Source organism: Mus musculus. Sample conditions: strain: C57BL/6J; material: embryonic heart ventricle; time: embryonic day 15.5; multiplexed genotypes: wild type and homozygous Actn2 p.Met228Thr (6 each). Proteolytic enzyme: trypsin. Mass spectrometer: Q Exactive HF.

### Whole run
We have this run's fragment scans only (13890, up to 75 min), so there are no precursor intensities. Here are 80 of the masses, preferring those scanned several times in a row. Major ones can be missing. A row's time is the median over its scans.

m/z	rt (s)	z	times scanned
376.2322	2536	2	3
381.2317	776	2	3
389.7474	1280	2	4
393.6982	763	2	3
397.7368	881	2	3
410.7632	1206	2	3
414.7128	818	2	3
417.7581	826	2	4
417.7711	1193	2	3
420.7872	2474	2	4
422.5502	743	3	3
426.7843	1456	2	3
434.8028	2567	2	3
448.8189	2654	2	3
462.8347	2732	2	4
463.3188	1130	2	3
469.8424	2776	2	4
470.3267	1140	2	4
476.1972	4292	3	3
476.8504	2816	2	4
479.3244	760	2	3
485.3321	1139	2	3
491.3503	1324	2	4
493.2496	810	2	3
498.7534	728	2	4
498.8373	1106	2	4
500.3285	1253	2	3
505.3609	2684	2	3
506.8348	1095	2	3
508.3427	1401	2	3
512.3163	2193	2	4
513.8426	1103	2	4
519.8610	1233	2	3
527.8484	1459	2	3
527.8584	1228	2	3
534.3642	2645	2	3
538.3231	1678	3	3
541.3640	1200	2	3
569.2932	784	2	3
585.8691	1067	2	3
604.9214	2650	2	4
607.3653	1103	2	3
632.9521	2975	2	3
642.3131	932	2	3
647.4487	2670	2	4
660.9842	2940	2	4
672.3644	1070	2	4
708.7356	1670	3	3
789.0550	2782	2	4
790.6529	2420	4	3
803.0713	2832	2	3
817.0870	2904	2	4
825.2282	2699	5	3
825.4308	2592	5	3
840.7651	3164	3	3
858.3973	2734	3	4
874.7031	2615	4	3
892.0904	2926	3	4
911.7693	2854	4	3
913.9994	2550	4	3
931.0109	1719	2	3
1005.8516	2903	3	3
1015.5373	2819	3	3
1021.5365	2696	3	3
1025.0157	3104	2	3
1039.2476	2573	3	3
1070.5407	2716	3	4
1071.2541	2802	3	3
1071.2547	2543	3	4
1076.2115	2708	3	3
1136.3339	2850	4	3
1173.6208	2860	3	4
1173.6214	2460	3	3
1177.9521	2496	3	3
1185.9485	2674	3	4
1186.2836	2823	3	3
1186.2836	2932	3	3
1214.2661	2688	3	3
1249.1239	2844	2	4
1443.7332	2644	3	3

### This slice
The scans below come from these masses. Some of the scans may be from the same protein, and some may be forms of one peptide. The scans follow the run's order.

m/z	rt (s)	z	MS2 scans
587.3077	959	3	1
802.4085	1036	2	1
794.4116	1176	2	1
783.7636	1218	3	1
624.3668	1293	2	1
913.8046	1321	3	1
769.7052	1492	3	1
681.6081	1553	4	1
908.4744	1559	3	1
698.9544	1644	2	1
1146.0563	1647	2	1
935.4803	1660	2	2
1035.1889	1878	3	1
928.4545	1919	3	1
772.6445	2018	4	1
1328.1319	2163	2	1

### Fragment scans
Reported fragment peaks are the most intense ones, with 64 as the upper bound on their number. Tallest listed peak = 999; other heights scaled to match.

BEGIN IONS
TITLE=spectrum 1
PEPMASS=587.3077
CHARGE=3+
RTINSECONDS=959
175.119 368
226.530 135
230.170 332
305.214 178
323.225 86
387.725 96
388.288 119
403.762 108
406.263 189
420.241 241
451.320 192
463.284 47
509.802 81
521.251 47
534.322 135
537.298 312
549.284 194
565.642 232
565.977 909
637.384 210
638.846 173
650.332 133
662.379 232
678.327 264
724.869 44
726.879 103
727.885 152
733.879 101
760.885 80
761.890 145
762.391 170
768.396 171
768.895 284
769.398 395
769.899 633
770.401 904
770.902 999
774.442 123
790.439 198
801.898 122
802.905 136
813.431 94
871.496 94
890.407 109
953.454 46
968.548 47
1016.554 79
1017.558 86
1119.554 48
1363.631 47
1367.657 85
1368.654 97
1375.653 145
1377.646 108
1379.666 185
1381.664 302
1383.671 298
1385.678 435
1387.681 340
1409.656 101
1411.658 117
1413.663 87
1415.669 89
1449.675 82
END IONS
Peptide: [+304.2071]-DEEM[+15.9949]EQAK[+304.2071]R
Confidence: 90%
Source protein: Myosin-7 (Myh7, Q91Z83) (or a close relative)
Interpreted peaks: 175.119: y1; 305.214: intact tag; 403.762: y4^2; 420.241: b1; 549.284: b2; 565.977: prec-CH4SO^3; 650.332: a3; 678.327: b3; 890.407: b5-CH4SO

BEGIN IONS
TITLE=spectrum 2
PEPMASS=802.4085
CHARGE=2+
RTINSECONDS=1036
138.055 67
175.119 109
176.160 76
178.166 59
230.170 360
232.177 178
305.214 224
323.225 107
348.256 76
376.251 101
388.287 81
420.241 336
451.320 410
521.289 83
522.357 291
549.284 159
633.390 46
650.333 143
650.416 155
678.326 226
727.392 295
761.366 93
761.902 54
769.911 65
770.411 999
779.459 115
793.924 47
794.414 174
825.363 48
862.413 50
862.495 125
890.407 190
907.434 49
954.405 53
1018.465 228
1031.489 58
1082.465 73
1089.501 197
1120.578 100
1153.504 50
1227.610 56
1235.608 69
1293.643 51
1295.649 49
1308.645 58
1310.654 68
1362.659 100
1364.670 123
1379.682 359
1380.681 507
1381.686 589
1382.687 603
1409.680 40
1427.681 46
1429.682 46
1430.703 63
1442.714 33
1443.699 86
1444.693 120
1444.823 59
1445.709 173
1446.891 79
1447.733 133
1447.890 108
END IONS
Compared with scan 1, this peptide measures about 156.10 Da lighter. Recurring here: scan 1's b1, b2 and b3.
Peptide: [+304.2071]-DEEM[+15.9949]EQAK[+304.2071]
Confidence: 99%
Source protein: Myosin-7 (Myh7, Q91Z83) (or a close relative)
Interpreted peaks: 305.214: intact tag; 420.241: b1; 451.320: y1; 521.289: a2; 522.357: y2; 549.284: b2; 633.390: y3-NH3; 650.333: a3; 650.416: y3; 678.326: b3; 761.366: b4-CH4SO; 770.411: prec-CH4SO^2; 779.459: y4; 825.363: b4; 862.495: y5-CH4SO; 890.407: b5-CH4SO; 954.405: b5; 1018.465: b6-CH4SO; 1082.465: b6; 1089.501: b7-CH4SO; 1120.578: y7-CH4SO; 1153.504: b7

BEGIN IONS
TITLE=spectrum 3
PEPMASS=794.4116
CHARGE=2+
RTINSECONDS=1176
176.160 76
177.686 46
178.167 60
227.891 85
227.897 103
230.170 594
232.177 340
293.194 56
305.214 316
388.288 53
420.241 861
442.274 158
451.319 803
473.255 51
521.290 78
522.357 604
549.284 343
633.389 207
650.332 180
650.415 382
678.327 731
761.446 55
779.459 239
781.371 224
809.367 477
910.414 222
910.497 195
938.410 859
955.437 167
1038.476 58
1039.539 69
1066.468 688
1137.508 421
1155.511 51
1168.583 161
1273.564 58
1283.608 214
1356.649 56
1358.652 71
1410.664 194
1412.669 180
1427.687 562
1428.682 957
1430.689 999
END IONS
Compared with scan 2, the neutral mass is about 15.99 Da lighter. Recurring here: scan 2's b1, b2, b3, y1, y2, y3 and y4. Shifted by that mass: that scan's b4 to 809.367, b5 to 938.410, b6 to 1066.468, b7 to 1137.508.
Peptide: [+304.2071]-DEEMEQAK[+304.2071]
Confidence: 99%
Source protein: Myosin-7 (Myh7, Q91Z83) (or a close relative)
Interpreted peaks: 305.214: intact tag; 420.241: b1; 451.319: y1; 521.290: a2; 522.357: y2; 549.284: b2; 633.389: y3-NH3; 650.332: a3; 650.415: y3; 678.327: b3; 761.446: y4-H2O; 779.459: y4; 781.371: a4; 809.367: b4; 910.414: a5; 910.497: y5; 938.410: b5; 1038.476: a6; 1039.539: y6; 1066.468: b6; 1137.508: b7; 1168.583: y7

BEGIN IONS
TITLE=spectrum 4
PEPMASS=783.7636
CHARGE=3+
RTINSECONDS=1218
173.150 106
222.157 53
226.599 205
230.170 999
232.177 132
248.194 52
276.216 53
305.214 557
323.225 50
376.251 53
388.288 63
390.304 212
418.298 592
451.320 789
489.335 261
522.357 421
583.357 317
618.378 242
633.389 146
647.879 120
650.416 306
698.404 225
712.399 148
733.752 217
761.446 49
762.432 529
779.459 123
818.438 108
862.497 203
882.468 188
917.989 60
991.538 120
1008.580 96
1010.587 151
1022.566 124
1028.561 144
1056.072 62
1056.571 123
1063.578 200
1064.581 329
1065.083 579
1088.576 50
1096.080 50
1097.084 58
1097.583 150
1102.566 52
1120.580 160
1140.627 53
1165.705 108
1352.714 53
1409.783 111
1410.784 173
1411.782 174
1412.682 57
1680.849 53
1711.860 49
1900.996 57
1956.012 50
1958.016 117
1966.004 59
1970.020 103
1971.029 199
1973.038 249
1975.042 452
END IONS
Against scan 2, this peptide measures about 745.47 Da heavier. The peaks in common include scan 2's y1, y2, y3 and y4. Moved by the same mass: scan 2's b1 to 1165.705 (b5 here).
Peptide: [+304.2071]-LAEK[+304.2071]DEEM[+15.9949]EQAK[+304.2071]
Confidence: 99%
Source protein: Myosin-7 (Myh7, Q91Z83) (or a close relative)
Interpreted peaks: 305.214: intact tag; 390.304: a1; 418.298: b1; 451.320: y1; 489.335: b2; 522.357: y2; 583.357: b5^2; 618.378: b3; 633.389: y3-NH3; 647.879: b6^2; 650.416: y3; 712.399: b7^2; 761.446: y4-H2O; 762.432: y4-NH3; 779.459: y4; 862.497: y5-CH4SO; 991.538: y6-CH4SO; 1120.580: y7-CH4SO; 1165.705: b5

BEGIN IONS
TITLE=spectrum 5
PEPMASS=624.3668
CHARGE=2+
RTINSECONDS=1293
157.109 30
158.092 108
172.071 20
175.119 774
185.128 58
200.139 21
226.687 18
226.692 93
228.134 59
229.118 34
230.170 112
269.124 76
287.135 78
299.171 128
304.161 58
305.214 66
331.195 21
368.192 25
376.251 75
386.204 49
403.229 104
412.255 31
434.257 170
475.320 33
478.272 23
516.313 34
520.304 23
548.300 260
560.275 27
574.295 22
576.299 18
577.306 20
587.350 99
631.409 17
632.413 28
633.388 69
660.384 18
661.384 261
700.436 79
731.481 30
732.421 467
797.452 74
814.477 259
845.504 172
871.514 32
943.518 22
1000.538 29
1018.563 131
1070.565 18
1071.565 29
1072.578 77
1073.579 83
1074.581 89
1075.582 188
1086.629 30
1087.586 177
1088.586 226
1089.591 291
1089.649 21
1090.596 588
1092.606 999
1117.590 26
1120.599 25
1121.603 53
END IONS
Peptide: [+304.2071]-ENIAIVER
Confidence: 99%
Source protein: Myosin-7 (Myh7, Q91Z83) (or a close relative)
Interpreted peaks: 157.109: y1-H2O; 158.092: y1-NH3; 175.119: y1; 185.128: internal-IA; 200.139: internal-NI-CO; 228.134: internal-NI; 229.118: internal-VE; 287.135: y2-NH3; 299.171: internal-NIA; 304.161: y2; 305.214: intact tag; 386.204: y3-NH3; 403.229: y3; 412.255: internal-NIAI; 434.257: b1; 516.313: y4; 520.304: a2; 548.300: b2; 587.350: y5; 633.388: a3; 661.384: b3; 700.436: y6; 732.421: b4; 797.452: y7-NH3; 814.477: y7; 845.504: b5

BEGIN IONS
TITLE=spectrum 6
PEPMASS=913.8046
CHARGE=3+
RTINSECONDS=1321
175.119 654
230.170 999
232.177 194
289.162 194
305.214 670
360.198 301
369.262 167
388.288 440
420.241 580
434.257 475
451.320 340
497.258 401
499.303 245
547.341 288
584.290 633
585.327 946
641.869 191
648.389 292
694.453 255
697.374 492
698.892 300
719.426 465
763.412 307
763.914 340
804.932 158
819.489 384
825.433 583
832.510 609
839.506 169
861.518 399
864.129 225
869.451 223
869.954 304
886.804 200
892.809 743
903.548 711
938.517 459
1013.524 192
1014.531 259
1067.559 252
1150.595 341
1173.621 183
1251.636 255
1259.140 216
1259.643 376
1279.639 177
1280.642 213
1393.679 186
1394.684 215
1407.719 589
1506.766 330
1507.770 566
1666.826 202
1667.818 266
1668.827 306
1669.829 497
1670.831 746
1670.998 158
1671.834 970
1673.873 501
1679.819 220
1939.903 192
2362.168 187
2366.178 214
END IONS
Peptide: [+304.2071]-K[+304.2071]MEGDLNEM[+15.9949]EIQLSHANR
Confidence: 99%
Source protein: Myosin-7 (Myh7, Q91Z83)
Interpreted peaks: 175.119: y1; 289.162: y2; 305.214: intact tag; 360.198: y3; 369.262: b1^2; 497.258: y4; 499.303: b3^2; 584.290: y5; 585.327: b5^2; 641.869: b6^2; 697.374: y6; 698.892: b7^2; 763.412: b8^2; 763.914: b8^2 isotope; 825.433: y7; 938.517: y8; 1067.559: y9; 1150.595: y10-CH4SO; 1279.639: y11-CH4SO; 1280.642: y11-CH4SO isotope; 1393.679: y12-CH4SO; 1394.684: y12-CH4SO isotope; 1506.766: y13-CH4SO; 1507.770: y13-CH4SO isotope

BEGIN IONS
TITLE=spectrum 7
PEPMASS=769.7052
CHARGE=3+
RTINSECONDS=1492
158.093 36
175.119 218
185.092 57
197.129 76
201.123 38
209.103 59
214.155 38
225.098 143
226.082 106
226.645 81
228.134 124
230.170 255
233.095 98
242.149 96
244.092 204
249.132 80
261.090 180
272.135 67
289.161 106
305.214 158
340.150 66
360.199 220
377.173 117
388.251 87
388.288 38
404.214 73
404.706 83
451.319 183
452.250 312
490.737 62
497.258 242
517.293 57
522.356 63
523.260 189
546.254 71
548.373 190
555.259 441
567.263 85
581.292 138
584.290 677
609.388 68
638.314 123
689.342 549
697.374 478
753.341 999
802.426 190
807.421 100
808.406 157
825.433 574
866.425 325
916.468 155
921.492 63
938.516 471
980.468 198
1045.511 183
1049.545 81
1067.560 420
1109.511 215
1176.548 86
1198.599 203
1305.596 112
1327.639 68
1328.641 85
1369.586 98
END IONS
Compared with scan 6, the neutral mass is about 432.30 Da lighter. Shared peaks include scan 6's y2, y3, y4, y5, y6, y7, y8 and y9.
Peptide: [+304.2071]-M[+15.9949]EGDLNEMEIQLSHANR
Confidence: 99%
Source protein: Myosin-7 (Myh7, Q91Z83)
Interpreted peaks: 158.093: y1-NH3; 175.119: y1; 201.123: internal-LS; 209.103: internal-HA; 214.155: internal-IQ-CO; 225.098: internal-SH; 226.082: internal-NE-H2O; 228.134: internal-LN; 233.095: internal-EM-CO; 242.149: internal-IQ; 244.092: internal-NE; 249.132: y4^2; 261.090: internal-EM; 272.135: y2-NH3; 289.161: y2; 305.214: intact tag; 360.199: y3; 404.214: y7-H2O^2; 404.706: y7-NH3^2; 452.250: b1; 497.258: y4; 517.293: b2-CH4SO; 567.263: y5-NH3; 581.292: b2; 584.290: y5; 638.314: b3; 689.342: b4-CH4SO; 697.374: y6; 753.341: b4; 802.426: b5-CH4SO; 807.421: y7-H2O; 808.406: y7-NH3; 825.433: y7; 866.425: b5; 916.468: b6-CH4SO; 921.492: y8-NH3; 938.516: y8; 980.468: b6; 1045.511: b7-CH4SO; 1049.545: y9-H2O; 1067.560: y9; 1109.511: b7; 1176.548: b8-CH4SO; 1198.599: y10; 1305.596: b9-CH4SO; 1327.639: y11; 1328.641: y11 isotope; 1369.586: b9

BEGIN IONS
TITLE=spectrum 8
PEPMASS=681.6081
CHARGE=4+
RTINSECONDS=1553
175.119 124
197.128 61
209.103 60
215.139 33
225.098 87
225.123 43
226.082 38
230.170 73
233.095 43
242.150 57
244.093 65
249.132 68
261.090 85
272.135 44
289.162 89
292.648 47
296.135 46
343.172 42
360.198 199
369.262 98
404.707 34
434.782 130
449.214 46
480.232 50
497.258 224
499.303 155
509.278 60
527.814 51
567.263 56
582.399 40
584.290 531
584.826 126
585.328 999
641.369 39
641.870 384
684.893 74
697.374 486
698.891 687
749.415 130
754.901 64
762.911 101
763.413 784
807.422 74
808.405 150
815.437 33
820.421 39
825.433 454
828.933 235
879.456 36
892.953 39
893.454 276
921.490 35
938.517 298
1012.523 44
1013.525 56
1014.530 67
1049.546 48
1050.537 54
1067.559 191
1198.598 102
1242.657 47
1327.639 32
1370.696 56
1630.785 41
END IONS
Relative to scan 6, the neutral mass is about 15.99 Da lighter. Shared peaks include scan 6's y2, y3, y4, y5, y6, y7, y8 and y9.
Peptide: [+304.2071]-K[+304.2071]MEGDLNEMEIQLSHANR
Confidence: 99%
Source protein: Myosin-7 (Myh7, Q91Z83)
Interpreted peaks: 175.119: y1; 209.103: internal-HA; 225.098: internal-SH; 226.082: internal-NE-H2O; 233.095: internal-ME-CO; 242.150: internal-IQ; 244.093: internal-NE; 249.132: y4^2; 261.090: internal-ME; 272.135: y2-NH3; 289.162: y2; 292.648: y5^2; 296.135: internal-SHA; 343.172: y3-NH3; 360.198: y3; 369.262: b1^2; 404.707: y7-NH3^2; 434.782: b2^2; 480.232: y4-NH3; 497.258: y4; 499.303: b3^2; 527.814: b4^2; 567.263: y5-NH3; 584.290: y5; 585.328: b5^2; 641.870: b6^2; 697.374: y6; 698.891: b7^2; 754.901: b8-NH3^2; 763.413: b8^2; 807.422: y7-H2O; 808.405: y7-NH3; 820.421: b9-NH3^2; 825.433: y7; 828.933: b9^2; 893.454: b10^2; 921.490: y8-NH3; 938.517: y8; 1049.546: y9-H2O; 1050.537: y9-NH3; 1067.559: y9; 1198.598: y10; 1327.639: y11

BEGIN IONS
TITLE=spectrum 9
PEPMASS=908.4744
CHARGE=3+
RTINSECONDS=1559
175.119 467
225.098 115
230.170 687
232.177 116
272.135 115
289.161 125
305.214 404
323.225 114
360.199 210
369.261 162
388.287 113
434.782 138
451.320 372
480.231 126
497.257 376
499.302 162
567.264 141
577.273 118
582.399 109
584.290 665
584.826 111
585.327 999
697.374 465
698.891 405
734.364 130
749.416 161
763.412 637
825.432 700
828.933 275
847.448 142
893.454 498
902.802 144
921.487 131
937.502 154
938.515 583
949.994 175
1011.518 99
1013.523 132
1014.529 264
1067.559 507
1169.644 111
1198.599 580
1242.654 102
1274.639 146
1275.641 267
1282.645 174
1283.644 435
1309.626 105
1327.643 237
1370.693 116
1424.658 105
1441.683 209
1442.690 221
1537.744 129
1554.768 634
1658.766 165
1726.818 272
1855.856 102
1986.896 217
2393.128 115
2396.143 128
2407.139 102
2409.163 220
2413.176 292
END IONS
The same neutral mass as scan 8, in a different charge state and at about the same time. Recurring here: scan 8's y4, y5, y6, y7, y8, y9, y10 and y11.
Peptide: [+304.2071]-K[+304.2071]MEGDLNEMEIQLSHANR
Confidence: 99%
Source protein: Myosin-7 (Myh7, Q91Z83)
Interpreted peaks: 175.119: y1; 225.098: internal-SH; 272.135: y2-NH3; 289.161: y2; 305.214: intact tag; 360.199: y3; 369.261: b1^2; 434.782: b2^2; 480.231: y4-NH3; 497.257: y4; 499.302: b3^2; 567.264: y5-NH3; 584.290: y5; 585.327: b5^2; 697.374: y6; 698.891: b7^2; 763.412: b8^2; 825.432: y7; 828.933: b9^2; 893.454: b10^2; 902.802: prec-NH3^3; 921.487: y8-NH3; 938.515: y8; 949.994: b11^2; 1067.559: y9; 1169.644: b5; 1198.599: y10; 1309.626: y11-H2O; 1327.643: y11; 1424.658: y12-NH3; 1441.683: y12; 1442.690: y12 isotope; 1537.744: y13-NH3; 1554.768: y13; 1726.818: y15; 1855.856: y16; 1986.896: y17

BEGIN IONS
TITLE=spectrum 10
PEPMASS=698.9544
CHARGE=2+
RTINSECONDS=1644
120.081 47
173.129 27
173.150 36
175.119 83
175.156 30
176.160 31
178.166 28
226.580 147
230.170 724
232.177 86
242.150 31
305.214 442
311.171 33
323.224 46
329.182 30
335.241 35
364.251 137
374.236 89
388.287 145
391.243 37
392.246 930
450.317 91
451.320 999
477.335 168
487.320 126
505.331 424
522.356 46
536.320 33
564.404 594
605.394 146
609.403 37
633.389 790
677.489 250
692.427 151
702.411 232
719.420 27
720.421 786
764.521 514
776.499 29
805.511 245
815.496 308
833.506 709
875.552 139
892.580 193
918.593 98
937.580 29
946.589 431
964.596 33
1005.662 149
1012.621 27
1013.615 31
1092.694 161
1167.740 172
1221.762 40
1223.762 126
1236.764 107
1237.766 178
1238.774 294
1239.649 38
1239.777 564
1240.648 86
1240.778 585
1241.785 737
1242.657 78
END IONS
Peptide: [+304.2071]-SLQSLLK[+304.2071]
Confidence: 99%
Source protein: Myosin-7 (Myh7, Q91Z83)
Interpreted peaks: 242.150: internal-LQ; 305.214: intact tag; 311.171: internal-LQS-H2O; 329.182: internal-LQS; 364.251: a1; 392.246: b1; 451.320: y1; 477.335: a2; 487.320: b2-H2O; 505.331: b2; 564.404: y2; 605.394: a3; 633.389: b3; 677.489: y3; 692.427: a4; 702.411: b4-H2O; 720.421: b4; 764.521: y4; 805.511: a5; 815.496: b5-H2O; 833.506: b5; 875.552: y5-NH3; 892.580: y5; 918.593: a6; 946.589: b6; 1005.662: y6

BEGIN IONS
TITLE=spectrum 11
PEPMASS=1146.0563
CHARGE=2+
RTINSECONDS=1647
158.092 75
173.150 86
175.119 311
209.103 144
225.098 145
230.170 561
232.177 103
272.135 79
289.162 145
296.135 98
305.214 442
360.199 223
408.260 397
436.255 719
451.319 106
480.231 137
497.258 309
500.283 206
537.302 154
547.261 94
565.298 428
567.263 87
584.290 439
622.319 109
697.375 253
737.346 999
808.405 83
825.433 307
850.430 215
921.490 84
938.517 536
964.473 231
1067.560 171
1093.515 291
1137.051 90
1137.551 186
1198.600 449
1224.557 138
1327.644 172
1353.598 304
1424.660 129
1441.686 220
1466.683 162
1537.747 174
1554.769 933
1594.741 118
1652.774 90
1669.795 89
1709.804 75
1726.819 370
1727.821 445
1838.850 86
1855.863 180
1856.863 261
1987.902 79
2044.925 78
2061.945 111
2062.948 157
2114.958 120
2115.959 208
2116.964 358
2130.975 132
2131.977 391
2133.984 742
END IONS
Relative to scan 7, the neutral mass is about 16.00 Da lighter. Shared peaks include scan 7's y4, y5, y6, y7, y8, y9, y10 and y11. Moved by the same mass: that scan's b1 to 436.255, b2 to 565.298, b3 to 622.319, b4 to 737.346, b5 to 850.430.
Peptide: [+304.2071]-MEGDLNEMEIQLSHANR
Confidence: 99%
Source protein: Myosin-7 (Myh7, Q91Z83)
Interpreted peaks: 158.092: y1-NH3; 175.119: y1; 209.103: internal-HA; 225.098: internal-SH; 272.135: y2-NH3; 289.162: y2; 296.135: internal-SHA; 305.214: intact tag; 360.199: y3; 408.260: a1; 436.255: b1; 480.231: y4-NH3; 497.258: y4; 537.302: a2; 565.298: b2; 567.263: y5-NH3; 584.290: y5; 622.319: b3; 697.375: y6; 737.346: b4; 808.405: y7-NH3; 825.433: y7; 850.430: b5; 921.490: y8-NH3; 938.517: y8; 964.473: b6; 1067.560: y9; 1093.515: b7; 1137.051: prec-H2O^2; 1137.551: prec-NH3^2; 1198.600: y10; 1224.557: b8; 1327.644: y11; 1353.598: b9; 1424.660: y12-NH3; 1441.686: y12; 1466.683: b10; 1537.747: y13-NH3; 1554.769: y13; 1594.741: b11; 1652.774: y14-NH3; 1669.795: y14; 1709.804: y15-NH3; 1726.819: y15; 1727.821: y15 isotope; 1838.850: y16-NH3; 1855.863: y16; 1856.863: y16 isotope

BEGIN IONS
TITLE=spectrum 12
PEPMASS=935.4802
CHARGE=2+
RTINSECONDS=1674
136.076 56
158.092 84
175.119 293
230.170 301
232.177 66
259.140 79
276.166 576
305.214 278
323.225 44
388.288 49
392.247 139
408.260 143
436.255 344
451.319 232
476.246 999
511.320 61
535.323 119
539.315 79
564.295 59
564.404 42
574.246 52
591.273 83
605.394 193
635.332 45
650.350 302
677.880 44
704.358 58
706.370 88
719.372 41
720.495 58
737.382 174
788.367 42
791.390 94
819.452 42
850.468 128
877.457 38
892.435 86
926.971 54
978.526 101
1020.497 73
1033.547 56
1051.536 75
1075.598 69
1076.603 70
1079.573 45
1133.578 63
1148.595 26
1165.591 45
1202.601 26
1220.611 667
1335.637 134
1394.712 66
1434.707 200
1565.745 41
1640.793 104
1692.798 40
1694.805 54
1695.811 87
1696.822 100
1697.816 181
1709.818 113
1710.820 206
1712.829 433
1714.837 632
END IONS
Peptide: [+304.2071]-MVDSLQTSLDAETR
Confidence: 99%
Source protein: Myosin-7 (Myh7, Q91Z83) (or a close relative)
Interpreted peaks: 158.092: y1-NH3; 175.119: y1; 259.140: y2-NH3; 276.166: y2; 305.214: intact tag; 408.260: a1; 436.255: b1; 476.246: y4; 535.323: b2; 574.246: y5-NH3; 591.273: y5; 650.350: b3; 704.358: y6; 719.372: b4-H2O; 737.382: b4; 791.390: y7; 850.468: b5; 892.435: y8; 926.971: prec-NH3^2; 978.526: b6; 1020.497: y9; 1079.573: b7; 1133.578: y10; 1148.595: b8-H2O; 1202.601: y11-H2O; 1220.611: y11; 1335.637: y12; 1394.712: b10; 1434.707: y13

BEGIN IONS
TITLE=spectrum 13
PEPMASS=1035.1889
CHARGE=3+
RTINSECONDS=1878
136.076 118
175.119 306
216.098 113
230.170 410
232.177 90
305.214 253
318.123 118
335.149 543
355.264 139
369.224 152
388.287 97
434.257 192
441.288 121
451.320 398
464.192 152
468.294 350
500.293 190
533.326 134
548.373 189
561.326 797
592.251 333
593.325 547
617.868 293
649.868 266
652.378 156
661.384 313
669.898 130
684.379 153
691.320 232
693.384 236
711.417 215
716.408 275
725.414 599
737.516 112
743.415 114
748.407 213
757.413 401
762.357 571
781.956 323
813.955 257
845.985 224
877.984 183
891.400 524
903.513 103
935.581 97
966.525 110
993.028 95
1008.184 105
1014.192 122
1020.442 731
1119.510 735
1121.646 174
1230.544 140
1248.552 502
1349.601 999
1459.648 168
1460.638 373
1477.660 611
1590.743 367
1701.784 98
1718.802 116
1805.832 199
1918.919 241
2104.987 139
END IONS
Peptide: [+304.2071]-K[+304.2071]M[+15.9949]DADLSQLQTEVEEAVQEC[+57.0215]R
Confidence: 99%
Source protein: Myosin-7 (Myh7, Q91Z83)
Interpreted peaks: 175.119: y1; 216.098: internal-SQ; 305.214: intact tag; 318.123: y2-NH3; 335.149: y2; 464.192: y3; 500.293: b3^2; 592.251: y4; 593.325: b5^2; 649.868: b6^2; 684.379: b7-H2O^2; 691.320: y5; 693.384: b7^2; 737.516: b1; 748.407: b8-H2O^2; 757.413: b8^2; 762.357: y6; 813.955: b9^2; 877.984: b10^2; 891.400: y7; 935.581: b3-CH4SO; 993.028: b12^2; 1020.442: y8; 1119.510: y9; 1121.646: b5-CH4SO; 1230.544: y10-H2O; 1248.552: y10; 1349.601: y11; 1459.648: y12-H2O; 1460.638: y12-NH3; 1477.660: y12; 1590.743: y13; 1701.784: y14-NH3; 1718.802: y14; 1805.832: y15; 1918.919: y16; 2104.987: y18

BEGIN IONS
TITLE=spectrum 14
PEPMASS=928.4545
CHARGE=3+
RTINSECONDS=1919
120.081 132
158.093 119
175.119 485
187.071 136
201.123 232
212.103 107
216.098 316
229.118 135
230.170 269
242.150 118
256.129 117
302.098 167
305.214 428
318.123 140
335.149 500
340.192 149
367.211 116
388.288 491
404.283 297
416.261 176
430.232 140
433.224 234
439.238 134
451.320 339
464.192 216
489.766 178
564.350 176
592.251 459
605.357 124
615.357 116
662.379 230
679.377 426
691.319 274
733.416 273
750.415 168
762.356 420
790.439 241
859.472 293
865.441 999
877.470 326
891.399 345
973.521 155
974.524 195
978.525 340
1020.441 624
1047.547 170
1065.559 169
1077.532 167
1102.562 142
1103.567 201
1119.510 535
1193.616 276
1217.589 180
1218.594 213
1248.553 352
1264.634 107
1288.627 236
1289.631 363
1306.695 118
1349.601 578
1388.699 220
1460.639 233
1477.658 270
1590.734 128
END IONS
Against scan 13, the neutral mass is about 320.20 Da lighter. The peaks in common include that scan's y6, y7, y8, y9, y10, y11, y12 and y13. Moved by the same mass, divided by the ion's charge: scan 13's b3^2 to 340.192, b5^2 to 433.224, b6^2 to 489.766.
Peptide: K[+304.2071]MDADLSQLQTEVEEAVQEC[+57.0215]R
Confidence: 90%
Other possibilities: [+304.2071]-KMDADLSQLQTEVEEAVQEC[+57.0215]R [5%]
Source protein: Myosin-7 (Myh7, Q91Z83)
Interpreted peaks (first sequence): 158.093: y1-NH3; 175.119: y1; 187.071: internal-DA; 201.123: internal-LS; 216.098: internal-SQ; 229.118: internal-DL; 242.150: internal-QL; 302.098: internal-DAD; 305.214: intact tag; 318.123: y2-NH3; 335.149: y2; 340.192: b3^2; 433.224: b5^2; 464.192: y3; 489.766: b6^2; 564.350: b2; 592.251: y4; 679.377: b3; 691.319: y5; 750.415: b4; 762.356: y6; 865.441: b5; 891.399: y7; 978.525: b6; 1020.441: y8; 1047.547: b7-H2O; 1065.559: b7; 1119.510: y9; 1193.616: b8; 1248.553: y10; 1306.695: b9; 1349.601: y11; 1460.639: y12-NH3; 1477.658: y12; 1590.734: y13

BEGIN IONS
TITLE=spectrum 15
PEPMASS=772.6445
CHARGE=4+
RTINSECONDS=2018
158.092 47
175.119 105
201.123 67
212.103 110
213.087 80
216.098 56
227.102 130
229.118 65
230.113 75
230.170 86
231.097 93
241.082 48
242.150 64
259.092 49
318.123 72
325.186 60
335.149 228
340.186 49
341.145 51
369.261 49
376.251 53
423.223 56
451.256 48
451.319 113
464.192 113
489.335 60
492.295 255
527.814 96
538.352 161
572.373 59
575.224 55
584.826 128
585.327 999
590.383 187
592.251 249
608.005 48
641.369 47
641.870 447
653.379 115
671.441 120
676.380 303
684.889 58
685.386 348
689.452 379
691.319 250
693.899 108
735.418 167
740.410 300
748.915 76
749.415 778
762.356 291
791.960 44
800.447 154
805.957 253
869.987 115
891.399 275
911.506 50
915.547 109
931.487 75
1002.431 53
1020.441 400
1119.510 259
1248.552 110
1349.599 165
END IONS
Compared with scan 14, the neutral mass is about 304.21 Da heavier. Recurring here: that scan's y4, y5, y6, y7, y8, y9, y10 and y11. Shifted by that mass, divided by the ion's charge: scan 14's b3^2 to 492.295, b5^2 to 585.327, b6^2 to 641.870.
Peptide: [+304.2071]-K[+304.2071]MDADLSQLQTEVEEAVQEC[+57.0215]R
Confidence: 99%
Source protein: Myosin-7 (Myh7, Q91Z83)
Interpreted peaks: 158.092: y1-NH3; 175.119: y1; 201.123: internal-LS; 212.103: internal-QT-H2O; 213.087: internal-TE-H2O; 216.098: internal-SQ; 229.118: internal-DL; 230.113: internal-QT; 231.097: internal-TE; 241.082: internal-EE-H2O; 242.150: internal-QL; 259.092: internal-EE; 318.123: y2-NH3; 335.149: y2; 369.261: b1^2; 464.192: y3; 492.295: b3^2; 527.814: b4^2; 575.224: y4-NH3; 585.327: b5^2; 592.251: y4; 641.870: b6^2; 676.380: b7-H2O^2; 685.386: b7^2; 691.319: y5; 740.410: b8-H2O^2; 749.415: b8^2; 762.356: y6; 805.957: b9^2; 869.987: b10^2; 891.399: y7; 911.506: b11-H2O^2; 1002.431: y8-H2O; 1020.441: y8; 1119.510: y9; 1248.552: y10; 1349.599: y11

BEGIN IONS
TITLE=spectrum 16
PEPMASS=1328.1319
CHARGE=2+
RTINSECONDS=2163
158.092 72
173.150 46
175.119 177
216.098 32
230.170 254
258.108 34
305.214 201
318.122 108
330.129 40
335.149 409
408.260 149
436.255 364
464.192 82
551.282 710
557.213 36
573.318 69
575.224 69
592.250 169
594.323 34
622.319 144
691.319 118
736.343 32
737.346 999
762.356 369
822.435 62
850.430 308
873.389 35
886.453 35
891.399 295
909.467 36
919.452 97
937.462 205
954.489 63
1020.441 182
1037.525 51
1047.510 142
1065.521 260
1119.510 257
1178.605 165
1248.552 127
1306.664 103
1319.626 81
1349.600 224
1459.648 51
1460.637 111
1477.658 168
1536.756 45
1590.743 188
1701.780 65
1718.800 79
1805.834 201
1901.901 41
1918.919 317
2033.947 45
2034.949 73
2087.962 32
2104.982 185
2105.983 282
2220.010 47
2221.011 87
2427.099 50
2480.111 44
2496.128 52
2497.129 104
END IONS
Against scan 14, the neutral mass is about 128.09 Da lighter. Recurring here: scan 14's y6, y7, y8, y9, y10, y11, y12 and y13. Shifted by that mass: scan 14's b2 to 436.255 (b1 here), b3 to 551.282 (b2 here), b4 to 622.319 (b3 here), b5 to 737.346 (b4 here), b6 to 850.430 (b5 here).
Peptide: [+304.2071]-MDADLSQLQTEVEEAVQEC[+57.0215]R
Confidence: 99%
Source protein: Myosin-7 (Myh7, Q91Z83)
Interpreted peaks: 158.092: y1-NH3; 175.119: y1; 216.098: internal-SQ; 258.108: internal-QE; 305.214: intact tag; 318.122: y2-NH3; 330.129: internal-EEA; 335.149: y2; 408.260: a1; 436.255: b1; 464.192: y3; 551.282: b2; 575.224: y4-NH3; 592.250: y4; 594.323: a3; 622.319: b3; 691.319: y5; 737.346: b4; 762.356: y6; 822.435: a5; 850.430: b5; 873.389: y7-H2O; 891.399: y7; 909.467: a6; 919.452: b6-H2O; 937.462: b6; 1020.441: y8; 1037.525: a7; 1047.510: b7-H2O; 1065.521: b7; 1119.510: y9; 1178.605: b8; 1248.552: y10; 1306.664: b9; 1319.626: prec-NH3^2; 1349.600: y11; 1459.648: y12-H2O; 1460.637: y12-NH3; 1477.658: y12; 1536.756: b11; 1590.743: y13; 1701.780: y14-NH3; 1718.800: y14; 1805.834: y15; 1901.901: y16-NH3; 1918.919: y16; 2033.947: y17; 2034.949: y17 isotope; 2087.962: y18-NH3; 2104.982: y18; 2105.983: y18 isotope; 2220.010: y19; 2221.011: y19 isotope

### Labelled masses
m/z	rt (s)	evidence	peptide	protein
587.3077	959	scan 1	[+304.2071]-DEEM[+15.9949]EQAK[+304.2071]R	Myh7 (or a close relative)
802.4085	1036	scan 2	[+304.2071]-DEEM[+15.9949]EQAK[+304.2071]	Myh7 (or a close relative)
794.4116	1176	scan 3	[+304.2071]-DEEMEQAK[+304.2071]	Myh7 (or a close relative)
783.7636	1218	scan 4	[+304.2071]-LAEK[+304.2071]DEEM[+15.9949]EQAK[+304.2071]	Myh7 (or a close relative)
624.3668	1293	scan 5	[+304.2071]-ENIAIVER	Myh7 (or a close relative)
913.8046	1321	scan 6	[+304.2071]-K[+304.2071]MEGDLNEM[+15.9949]EIQLSHANR	Myh7
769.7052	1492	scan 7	[+304.2071]-M[+15.9949]EGDLNEMEIQLSHANR	Myh7
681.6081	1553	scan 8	[+304.2071]-K[+304.2071]MEGDLNEMEIQLSHANR	Myh7
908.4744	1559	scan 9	[+304.2071]-K[+304.2071]MEGDLNEMEIQLSHANR	Myh7
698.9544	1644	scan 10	[+304.2071]-SLQSLLK[+304.2071]	Myh7
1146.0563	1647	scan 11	[+304.2071]-MEGDLNEMEIQLSHANR	Myh7
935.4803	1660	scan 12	[+304.2071]-MVDSLQTSLDAETR	Myh7 (or a close relative)
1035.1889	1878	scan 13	[+304.2071]-K[+304.2071]M[+15.9949]DADLSQLQTEVEEAVQEC[+57.0215]R	Myh7
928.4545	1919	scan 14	K[+304.2071]MDADLSQLQTEVEEAVQEC[+57.0215]R (site uncertain)	Myh7
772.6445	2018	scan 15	[+304.2071]-K[+304.2071]MDADLSQLQTEVEEAVQEC[+57.0215]R	Myh7
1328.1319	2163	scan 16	[+304.2071]-MDADLSQLQTEVEEAVQEC[+57.0215]R	Myh7

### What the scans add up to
- Scans 1, 2, 3, 4, 5, 6, 7, 8, 9, 10, 11, 12, 13, 14, 15 and 16: 10 peptides of Myosin-7 (Myh7, Q91Z83). These scans cover residues 1576-1588, 1593-1606, 1617-1634, 1645-1651, 1669-1676 and 1729-1749 of its 1935 residues. 5 of the peptides could also come from a close relative.